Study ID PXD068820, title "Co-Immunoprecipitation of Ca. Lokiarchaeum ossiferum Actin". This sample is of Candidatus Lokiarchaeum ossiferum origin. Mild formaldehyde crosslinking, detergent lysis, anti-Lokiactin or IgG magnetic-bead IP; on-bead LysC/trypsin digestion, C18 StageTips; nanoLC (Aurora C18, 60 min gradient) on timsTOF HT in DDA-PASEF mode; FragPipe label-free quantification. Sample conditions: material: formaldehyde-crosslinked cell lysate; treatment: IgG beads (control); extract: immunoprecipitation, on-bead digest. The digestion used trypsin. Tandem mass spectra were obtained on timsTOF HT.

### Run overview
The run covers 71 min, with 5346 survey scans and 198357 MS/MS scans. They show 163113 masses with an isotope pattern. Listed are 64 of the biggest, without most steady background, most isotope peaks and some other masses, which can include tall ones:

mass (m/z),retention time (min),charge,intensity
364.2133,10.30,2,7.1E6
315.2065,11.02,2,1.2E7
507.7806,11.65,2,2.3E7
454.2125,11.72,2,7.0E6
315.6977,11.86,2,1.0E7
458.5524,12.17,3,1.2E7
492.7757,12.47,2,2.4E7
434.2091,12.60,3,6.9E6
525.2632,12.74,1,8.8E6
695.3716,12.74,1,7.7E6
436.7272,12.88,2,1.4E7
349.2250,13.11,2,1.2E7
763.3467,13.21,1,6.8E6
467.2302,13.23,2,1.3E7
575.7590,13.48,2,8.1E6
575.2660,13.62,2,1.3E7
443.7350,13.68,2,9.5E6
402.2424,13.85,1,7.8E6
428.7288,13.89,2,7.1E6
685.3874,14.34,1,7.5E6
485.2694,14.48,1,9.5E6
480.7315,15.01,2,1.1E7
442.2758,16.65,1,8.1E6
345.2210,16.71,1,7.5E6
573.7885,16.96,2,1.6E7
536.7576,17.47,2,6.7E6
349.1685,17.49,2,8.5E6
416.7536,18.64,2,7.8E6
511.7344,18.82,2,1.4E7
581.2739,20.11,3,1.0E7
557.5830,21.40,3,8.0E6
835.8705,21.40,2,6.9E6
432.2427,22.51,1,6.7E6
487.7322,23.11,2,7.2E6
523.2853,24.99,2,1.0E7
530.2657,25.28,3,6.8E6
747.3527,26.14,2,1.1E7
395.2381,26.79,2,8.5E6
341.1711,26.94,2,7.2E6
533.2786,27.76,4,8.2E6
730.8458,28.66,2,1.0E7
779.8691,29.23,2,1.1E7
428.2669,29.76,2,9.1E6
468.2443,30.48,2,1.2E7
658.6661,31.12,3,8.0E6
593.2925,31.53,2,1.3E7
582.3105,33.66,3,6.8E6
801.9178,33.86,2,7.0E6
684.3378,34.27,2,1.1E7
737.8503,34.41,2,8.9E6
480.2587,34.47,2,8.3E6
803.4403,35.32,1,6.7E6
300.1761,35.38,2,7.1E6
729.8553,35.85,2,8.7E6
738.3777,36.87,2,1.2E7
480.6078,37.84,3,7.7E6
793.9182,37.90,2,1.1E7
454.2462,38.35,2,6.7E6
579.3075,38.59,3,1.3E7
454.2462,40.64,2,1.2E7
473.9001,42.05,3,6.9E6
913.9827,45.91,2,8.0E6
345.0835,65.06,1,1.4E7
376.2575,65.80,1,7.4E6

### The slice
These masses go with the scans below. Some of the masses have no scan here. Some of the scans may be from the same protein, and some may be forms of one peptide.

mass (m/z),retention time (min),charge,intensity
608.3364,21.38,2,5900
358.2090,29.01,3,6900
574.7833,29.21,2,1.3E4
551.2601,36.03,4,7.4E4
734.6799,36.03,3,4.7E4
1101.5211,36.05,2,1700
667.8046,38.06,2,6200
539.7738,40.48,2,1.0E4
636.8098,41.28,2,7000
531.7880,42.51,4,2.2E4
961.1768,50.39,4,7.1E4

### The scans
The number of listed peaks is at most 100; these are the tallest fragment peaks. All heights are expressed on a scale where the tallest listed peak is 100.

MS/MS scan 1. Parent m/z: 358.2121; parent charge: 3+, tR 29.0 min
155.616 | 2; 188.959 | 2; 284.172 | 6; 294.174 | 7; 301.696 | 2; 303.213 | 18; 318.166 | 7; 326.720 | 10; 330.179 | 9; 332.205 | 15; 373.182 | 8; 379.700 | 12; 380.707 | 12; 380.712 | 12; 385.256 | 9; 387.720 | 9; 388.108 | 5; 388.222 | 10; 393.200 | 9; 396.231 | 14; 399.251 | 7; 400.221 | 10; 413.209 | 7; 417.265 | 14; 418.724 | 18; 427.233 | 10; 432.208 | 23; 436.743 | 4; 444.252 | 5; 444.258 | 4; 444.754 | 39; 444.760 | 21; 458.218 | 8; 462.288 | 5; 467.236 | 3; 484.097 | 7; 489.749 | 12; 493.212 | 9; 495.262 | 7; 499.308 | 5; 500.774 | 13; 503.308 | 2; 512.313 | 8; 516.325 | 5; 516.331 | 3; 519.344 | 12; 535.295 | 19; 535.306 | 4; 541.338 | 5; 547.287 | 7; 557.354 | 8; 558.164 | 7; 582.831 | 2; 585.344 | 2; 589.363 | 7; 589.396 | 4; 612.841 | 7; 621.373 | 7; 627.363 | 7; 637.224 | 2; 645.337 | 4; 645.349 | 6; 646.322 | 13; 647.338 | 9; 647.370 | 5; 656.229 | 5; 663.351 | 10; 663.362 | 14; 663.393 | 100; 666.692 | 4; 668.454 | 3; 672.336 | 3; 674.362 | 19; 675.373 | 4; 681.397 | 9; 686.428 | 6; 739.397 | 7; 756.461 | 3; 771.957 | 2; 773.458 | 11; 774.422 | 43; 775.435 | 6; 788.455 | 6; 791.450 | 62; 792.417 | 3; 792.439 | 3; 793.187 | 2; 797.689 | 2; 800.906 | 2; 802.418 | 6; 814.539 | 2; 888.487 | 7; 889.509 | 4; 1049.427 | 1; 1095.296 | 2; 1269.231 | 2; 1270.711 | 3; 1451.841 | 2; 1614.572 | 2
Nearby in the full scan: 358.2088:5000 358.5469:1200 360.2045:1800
Fragment ions: y2 = 303.21, y3 = 417.27, y4 = 516.33, y5 = 663.39, y5++ = 332.21, y6 = 791.45, y6++ = 396.23, y7++ = 444.75, y4-NH3 = 499.31, y6-NH3 = 774.42, y6-NH3++ = 387.72
Peptide call: ALPQFVNRK (confidence 0.99)
Protein: Phosphoglucomutase/phosphomannomutase (NEF87_004030, A0ABY6HW59)

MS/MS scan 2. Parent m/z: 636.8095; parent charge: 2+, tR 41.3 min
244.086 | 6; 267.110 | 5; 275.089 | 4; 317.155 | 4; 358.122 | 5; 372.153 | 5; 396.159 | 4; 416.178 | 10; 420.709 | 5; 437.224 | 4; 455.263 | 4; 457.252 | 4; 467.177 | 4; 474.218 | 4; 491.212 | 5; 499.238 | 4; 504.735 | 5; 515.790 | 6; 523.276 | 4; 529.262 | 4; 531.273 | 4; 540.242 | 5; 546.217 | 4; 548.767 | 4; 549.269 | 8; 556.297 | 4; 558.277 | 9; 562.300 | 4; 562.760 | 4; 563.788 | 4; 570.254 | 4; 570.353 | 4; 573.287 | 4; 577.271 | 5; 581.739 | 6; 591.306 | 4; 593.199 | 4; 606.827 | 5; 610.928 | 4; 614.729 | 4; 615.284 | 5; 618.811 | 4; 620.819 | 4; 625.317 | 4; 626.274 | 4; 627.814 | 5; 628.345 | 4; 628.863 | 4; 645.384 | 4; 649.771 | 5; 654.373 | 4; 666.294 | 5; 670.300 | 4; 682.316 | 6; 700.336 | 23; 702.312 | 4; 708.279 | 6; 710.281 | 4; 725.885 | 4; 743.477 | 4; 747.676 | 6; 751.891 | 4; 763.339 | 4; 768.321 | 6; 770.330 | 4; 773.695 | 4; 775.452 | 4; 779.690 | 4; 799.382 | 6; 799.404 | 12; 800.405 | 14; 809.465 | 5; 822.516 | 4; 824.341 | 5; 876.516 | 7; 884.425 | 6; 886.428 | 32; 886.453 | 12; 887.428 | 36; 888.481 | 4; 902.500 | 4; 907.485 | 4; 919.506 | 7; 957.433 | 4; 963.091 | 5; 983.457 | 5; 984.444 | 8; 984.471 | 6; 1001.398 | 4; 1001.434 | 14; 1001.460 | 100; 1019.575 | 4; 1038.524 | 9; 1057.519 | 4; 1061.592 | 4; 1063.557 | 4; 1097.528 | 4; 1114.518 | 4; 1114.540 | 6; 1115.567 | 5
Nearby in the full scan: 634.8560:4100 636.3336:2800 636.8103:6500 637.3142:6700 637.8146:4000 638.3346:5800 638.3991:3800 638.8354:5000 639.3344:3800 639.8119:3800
Fragment ions: y3 = 457.25, y5 = 700.34, y6 = 799.40, y7 = 886.43, y8 = 1001.46, y9 = 1114.54, b5 = 474.22, b6 = 573.29, y5-H2O = 682.32, y8-H2O = 983.46, y8-NH3 = 984.44, y9-NH3 = 1097.53, y9-H2O++ = 548.77, y9-NH3++ = 549.27, b7-NH3 = 670.30, prec-H2O++ = 627.81, DSVN internal = 416.18, y7 isotope = 887.43
Peptide call: ASIDSVNEYFK (confidence 0.99)
Protein: Phosphoglucomutase/phosphomannomutase (NEF87_004030, A0ABY6HW59)

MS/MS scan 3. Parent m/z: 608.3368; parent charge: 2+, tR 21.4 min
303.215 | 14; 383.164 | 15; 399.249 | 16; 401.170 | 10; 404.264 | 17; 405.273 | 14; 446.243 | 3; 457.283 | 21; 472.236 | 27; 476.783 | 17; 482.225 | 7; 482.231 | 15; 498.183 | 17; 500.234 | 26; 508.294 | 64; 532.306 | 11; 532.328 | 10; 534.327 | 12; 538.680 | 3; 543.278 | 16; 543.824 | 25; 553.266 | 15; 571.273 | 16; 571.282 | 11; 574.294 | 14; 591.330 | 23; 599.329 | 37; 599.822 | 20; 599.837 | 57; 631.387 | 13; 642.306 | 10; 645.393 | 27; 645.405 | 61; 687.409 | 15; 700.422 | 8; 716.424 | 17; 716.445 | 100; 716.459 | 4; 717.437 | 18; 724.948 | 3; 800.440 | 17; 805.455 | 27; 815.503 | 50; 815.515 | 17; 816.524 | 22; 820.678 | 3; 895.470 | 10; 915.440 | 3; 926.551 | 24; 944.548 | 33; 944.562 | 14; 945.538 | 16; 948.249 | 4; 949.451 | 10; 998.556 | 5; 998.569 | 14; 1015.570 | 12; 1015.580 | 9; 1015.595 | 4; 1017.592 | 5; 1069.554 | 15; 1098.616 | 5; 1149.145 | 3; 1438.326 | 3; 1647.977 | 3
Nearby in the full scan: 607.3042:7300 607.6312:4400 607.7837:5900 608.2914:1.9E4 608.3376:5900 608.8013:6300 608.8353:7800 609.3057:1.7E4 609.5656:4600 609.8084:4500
Fragment ions: y2 = 303.22, y3 = 404.26, y4 = 532.33, y5 = 645.41, y6 = 716.45, y7 = 815.52, y8 = 944.55, y9 = 1015.60, y9++ = 508.29, y10++ = 543.82, b4 = 401.17, b5 = 500.23, b6 = 571.27, b10 = 1069.55, y7-H2O++ = 399.25, y8-H2O = 926.55, y9-NH3 = 998.57, b5-H2O = 482.23, b6-H2O = 553.27, a6 = 543.28, prec-H2O++ = 599.33, prec-NH3++ = 599.82
Peptide call: EAAEVALQTRK (confidence 0.99)
Protein: Chromosome partition protein Smc (NEF87_001192, A0ABY6HPT7)

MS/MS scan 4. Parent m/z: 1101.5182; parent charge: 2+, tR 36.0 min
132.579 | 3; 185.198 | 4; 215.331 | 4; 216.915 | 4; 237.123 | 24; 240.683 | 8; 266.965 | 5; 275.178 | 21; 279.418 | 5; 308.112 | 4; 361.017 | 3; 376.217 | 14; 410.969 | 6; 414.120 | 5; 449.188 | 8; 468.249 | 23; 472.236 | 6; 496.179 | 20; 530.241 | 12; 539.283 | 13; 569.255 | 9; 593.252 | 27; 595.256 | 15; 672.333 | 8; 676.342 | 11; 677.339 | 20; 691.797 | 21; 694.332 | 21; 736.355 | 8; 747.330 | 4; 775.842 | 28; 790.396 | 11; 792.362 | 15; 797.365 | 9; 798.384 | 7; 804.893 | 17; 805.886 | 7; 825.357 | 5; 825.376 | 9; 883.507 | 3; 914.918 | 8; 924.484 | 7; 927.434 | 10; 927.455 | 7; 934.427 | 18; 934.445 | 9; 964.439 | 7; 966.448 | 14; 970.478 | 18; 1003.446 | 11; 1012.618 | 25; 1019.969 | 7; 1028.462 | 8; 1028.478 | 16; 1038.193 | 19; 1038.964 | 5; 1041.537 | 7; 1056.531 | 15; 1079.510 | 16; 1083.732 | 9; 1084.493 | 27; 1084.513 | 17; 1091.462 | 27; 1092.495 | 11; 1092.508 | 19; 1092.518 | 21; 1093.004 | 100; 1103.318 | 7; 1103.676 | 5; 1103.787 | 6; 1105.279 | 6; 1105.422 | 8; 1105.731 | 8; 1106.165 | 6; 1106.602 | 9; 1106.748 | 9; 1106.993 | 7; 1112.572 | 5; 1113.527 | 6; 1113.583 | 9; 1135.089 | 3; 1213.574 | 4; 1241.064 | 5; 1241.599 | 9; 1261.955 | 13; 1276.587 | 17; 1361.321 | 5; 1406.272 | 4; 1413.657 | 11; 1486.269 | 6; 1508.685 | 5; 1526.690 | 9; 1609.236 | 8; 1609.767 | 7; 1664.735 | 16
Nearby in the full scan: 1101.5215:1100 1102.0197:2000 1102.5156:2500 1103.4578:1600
Fragment ions: y3 = 376.22, y4 = 539.28, y5 = 676.34, y6 = 790.40, y7 = 927.43, y12 = 1508.69, b5 = 595.26, b6 = 694.33, b7 = 825.36, b9 = 1091.46, b13 = 1526.69, b16++ = 964.44, b17++ = 1028.46, a7 = 797.37, prec-H2O++ = 1092.51, prec-NH3++ = 1093.00
Peptide call: VFTC[Carbamidomethyl]SVMHEALHNHYTQK (confidence 0.99)

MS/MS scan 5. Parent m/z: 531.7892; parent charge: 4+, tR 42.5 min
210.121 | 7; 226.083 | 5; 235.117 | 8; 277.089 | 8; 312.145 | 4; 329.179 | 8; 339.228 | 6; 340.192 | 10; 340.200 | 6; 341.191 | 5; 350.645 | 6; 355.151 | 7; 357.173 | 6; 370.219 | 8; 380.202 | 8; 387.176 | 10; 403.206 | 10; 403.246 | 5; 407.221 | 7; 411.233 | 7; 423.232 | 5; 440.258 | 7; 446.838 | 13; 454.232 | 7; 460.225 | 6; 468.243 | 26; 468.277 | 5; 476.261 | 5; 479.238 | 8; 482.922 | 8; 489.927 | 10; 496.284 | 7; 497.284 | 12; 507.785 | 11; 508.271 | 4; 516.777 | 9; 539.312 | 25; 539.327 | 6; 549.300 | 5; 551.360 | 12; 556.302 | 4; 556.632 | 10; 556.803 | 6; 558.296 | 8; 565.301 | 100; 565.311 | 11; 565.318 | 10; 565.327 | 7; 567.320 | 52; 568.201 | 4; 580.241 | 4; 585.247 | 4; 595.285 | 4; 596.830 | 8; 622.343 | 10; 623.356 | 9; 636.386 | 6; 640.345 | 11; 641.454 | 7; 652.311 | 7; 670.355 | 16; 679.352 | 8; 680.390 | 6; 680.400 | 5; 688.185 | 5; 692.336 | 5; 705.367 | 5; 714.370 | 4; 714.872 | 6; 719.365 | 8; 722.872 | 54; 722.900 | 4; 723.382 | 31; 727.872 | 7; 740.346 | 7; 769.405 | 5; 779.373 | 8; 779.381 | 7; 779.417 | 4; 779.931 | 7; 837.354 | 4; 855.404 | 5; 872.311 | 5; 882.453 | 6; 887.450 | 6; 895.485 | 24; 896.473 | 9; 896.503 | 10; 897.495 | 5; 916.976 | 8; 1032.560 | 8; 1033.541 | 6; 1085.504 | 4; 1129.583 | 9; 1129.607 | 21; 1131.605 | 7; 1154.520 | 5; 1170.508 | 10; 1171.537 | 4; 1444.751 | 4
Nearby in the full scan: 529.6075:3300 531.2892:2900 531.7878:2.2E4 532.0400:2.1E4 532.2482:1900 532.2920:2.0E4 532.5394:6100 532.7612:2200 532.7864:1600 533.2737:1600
Fragment ions: y4 = 551.36, y7 = 895.49, y8 = 1032.56, y8++ = 516.78, y9 = 1129.61, y9++ = 565.30, y11++ = 679.35, y12 = 1444.75, y12++ = 722.87, y13++ = 779.42, b3 = 340.19, b5 = 496.28, b6 = 567.32, b7 = 680.40, b9 = 882.45, y8-NH3++ = 508.27, y9-H2O++ = 556.30, y11-H2O++ = 670.36, y12-NH3++ = 714.37, b6-H2O = 549.30, PHTQDI internal = 692.34, y12-NH3++ isotope = 714.87
Peptide call: PLEVGAISDIPHTQDIYKK (confidence 0.99)
Protein: Phosphoglucomutase/phosphomannomutase (NEF87_004030, A0ABY6HW59)

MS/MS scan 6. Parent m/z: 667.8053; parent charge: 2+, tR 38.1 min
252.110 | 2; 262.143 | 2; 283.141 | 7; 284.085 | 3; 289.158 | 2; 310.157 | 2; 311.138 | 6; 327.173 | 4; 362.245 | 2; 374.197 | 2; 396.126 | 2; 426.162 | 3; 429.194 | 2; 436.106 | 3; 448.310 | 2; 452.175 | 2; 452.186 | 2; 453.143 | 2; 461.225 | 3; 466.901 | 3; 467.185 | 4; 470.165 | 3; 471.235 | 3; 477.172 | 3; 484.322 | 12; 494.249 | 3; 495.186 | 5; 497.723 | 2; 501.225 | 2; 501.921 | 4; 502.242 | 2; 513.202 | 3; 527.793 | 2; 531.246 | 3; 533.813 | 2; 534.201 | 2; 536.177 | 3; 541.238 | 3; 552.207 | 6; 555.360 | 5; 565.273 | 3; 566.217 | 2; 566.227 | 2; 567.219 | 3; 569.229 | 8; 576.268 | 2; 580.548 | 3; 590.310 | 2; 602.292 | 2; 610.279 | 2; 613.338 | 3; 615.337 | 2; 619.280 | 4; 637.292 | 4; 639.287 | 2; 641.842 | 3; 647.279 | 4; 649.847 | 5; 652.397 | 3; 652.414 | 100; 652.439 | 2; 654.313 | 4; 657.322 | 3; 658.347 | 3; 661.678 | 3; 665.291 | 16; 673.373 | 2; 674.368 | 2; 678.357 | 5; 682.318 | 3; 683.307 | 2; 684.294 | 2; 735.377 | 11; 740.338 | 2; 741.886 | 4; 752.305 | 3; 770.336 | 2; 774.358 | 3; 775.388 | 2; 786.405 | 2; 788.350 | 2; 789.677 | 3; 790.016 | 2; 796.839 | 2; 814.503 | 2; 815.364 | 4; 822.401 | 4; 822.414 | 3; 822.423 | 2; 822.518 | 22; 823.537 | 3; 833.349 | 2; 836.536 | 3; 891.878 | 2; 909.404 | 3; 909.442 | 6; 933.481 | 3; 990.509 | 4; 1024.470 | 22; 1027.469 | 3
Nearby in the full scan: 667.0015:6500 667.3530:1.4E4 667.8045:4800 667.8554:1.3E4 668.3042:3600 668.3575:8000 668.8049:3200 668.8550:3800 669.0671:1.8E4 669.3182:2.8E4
Fragment ions: y2 = 289.16, y4 = 565.27, y5 = 678.36, y6 = 735.38, y7 = 822.41, y8 = 909.44, y9 = 1024.47, b2 = 311.14, b3 = 426.16, b4 = 513.20, b7 = 770.34, b4-H2O = 495.19, a2 = 283.14
Peptide call: FYDSSGIEFNR (confidence 0.99)
Protein: Phosphoglucomutase/phosphomannomutase (NEF87_004030, A0ABY6HW59)

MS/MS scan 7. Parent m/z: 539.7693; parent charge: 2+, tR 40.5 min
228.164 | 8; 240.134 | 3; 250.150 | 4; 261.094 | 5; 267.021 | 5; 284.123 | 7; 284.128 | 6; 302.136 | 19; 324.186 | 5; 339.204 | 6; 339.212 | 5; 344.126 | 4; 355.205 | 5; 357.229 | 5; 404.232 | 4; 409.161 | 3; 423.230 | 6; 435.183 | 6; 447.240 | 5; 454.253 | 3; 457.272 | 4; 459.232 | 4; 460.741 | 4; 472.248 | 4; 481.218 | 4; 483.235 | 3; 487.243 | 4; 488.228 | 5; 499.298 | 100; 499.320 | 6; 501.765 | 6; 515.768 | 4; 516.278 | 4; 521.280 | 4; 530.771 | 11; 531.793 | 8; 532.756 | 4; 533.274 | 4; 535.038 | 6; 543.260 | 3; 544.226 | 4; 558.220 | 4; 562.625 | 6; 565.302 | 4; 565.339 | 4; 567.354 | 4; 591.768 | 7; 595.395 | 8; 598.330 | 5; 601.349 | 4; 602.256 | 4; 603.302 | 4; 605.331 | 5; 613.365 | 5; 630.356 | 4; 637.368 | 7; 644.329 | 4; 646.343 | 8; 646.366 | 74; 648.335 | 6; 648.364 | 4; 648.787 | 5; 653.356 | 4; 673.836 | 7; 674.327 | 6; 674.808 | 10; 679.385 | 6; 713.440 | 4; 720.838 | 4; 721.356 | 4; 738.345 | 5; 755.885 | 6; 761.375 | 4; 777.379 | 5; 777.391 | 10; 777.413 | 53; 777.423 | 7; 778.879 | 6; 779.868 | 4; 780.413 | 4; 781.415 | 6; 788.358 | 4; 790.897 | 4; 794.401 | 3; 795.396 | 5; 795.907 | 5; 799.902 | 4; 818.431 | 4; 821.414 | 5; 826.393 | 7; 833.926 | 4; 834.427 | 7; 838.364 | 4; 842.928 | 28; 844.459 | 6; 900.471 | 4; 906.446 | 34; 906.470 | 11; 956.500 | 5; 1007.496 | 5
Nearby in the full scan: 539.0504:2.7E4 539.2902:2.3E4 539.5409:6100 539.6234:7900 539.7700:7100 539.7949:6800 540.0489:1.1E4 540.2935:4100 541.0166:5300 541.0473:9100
Fragment ions: y4 = 499.30, y4++ = 250.15, y5 = 646.37, y6 = 777.41, y7 = 906.45, y8 = 1007.50, b3 = 302.14, b3-H2O = 284.12, prec-H2O++ = 530.77
Peptide call: ATEMFPNLR (confidence 0.99)
Protein: Phosphoglucomutase/phosphomannomutase (NEF87_004030, A0ABY6HW59)

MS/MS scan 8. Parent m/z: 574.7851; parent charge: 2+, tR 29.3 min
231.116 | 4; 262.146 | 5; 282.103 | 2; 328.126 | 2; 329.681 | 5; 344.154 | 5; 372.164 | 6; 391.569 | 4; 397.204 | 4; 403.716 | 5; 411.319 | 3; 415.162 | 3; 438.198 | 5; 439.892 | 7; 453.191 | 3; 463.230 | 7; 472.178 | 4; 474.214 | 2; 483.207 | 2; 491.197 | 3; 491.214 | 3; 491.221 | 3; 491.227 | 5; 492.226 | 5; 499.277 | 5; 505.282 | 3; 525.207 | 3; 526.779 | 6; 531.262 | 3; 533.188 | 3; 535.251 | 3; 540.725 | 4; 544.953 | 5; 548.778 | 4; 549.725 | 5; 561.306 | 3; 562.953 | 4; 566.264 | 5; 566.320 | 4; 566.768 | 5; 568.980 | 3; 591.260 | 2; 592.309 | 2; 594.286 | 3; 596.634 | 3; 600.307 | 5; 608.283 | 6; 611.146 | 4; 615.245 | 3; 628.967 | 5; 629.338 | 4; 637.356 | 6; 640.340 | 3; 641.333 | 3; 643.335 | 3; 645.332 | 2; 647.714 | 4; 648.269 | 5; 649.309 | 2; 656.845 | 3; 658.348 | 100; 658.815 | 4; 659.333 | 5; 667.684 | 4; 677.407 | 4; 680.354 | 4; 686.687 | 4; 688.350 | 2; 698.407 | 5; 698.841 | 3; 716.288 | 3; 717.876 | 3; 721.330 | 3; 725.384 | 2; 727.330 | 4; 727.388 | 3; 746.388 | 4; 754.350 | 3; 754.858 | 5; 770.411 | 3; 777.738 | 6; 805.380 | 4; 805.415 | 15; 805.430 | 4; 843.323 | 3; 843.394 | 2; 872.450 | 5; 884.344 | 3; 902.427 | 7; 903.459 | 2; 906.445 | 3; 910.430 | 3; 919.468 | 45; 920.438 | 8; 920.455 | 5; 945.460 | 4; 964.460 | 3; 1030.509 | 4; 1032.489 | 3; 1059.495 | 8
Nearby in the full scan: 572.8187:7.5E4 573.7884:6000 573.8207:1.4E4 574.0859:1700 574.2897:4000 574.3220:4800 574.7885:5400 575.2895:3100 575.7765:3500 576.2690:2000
Fragment ions: y2 = 262.15, y5 = 561.31, y6 = 658.35, y6++ = 329.68, y7 = 805.42, y8 = 919.47, b3 = 344.15, b4 = 491.23, y6-H2O = 640.34, y6-NH3 = 641.33, y8-NH3 = 902.43, y9-NH3 = 1030.51, a4 = 463.23, prec-NH3++ = 566.26, prec-NH3++ isotope = 566.77
Peptide call: TQNFPGEISR (confidence 0.98)
Protein: Phosphoglucomutase/phosphomannomutase (NEF87_004030, A0ABY6HW59)

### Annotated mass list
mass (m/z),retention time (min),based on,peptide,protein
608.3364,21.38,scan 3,EAAEVALQTRK,Chromosome partition protein Smc (A0ABY6HPT7)
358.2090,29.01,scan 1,ALPQFVNRK,Phosphoglucomutase/phosphomannomutase (A0ABY6HW59)
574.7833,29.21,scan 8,TQNFPGEISR,Phosphoglucomutase/phosphomannomutase (A0ABY6HW59)
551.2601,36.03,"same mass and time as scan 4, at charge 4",VFTC[Carbamidomethyl]SVMHEALHNHYTQK,-
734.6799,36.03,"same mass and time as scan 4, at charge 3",VFTC[Carbamidomethyl]SVMHEALHNHYTQK,-
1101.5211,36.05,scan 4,VFTC[Carbamidomethyl]SVMHEALHNHYTQK,-
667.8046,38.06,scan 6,FYDSSGIEFNR,Phosphoglucomutase/phosphomannomutase (A0ABY6HW59)
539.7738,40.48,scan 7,ATEMFPNLR,Phosphoglucomutase/phosphomannomutase (A0ABY6HW59)
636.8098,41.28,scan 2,ASIDSVNEYFK,Phosphoglucomutase/phosphomannomutase (A0ABY6HW59)
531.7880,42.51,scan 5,PLEVGAISDIPHTQDIYKK,Phosphoglucomutase/phosphomannomutase (A0ABY6HW59)
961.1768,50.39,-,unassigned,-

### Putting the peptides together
- Scans 1, 2, 5, 6, 7 and 8: 6 peptides of Phosphoglucomutase/phosphomannomutase (NEF87_004030, A0ABY6HW59). These scans cover residues 114-135, 144-171, 216-224 and 310-319 of its 465 residues.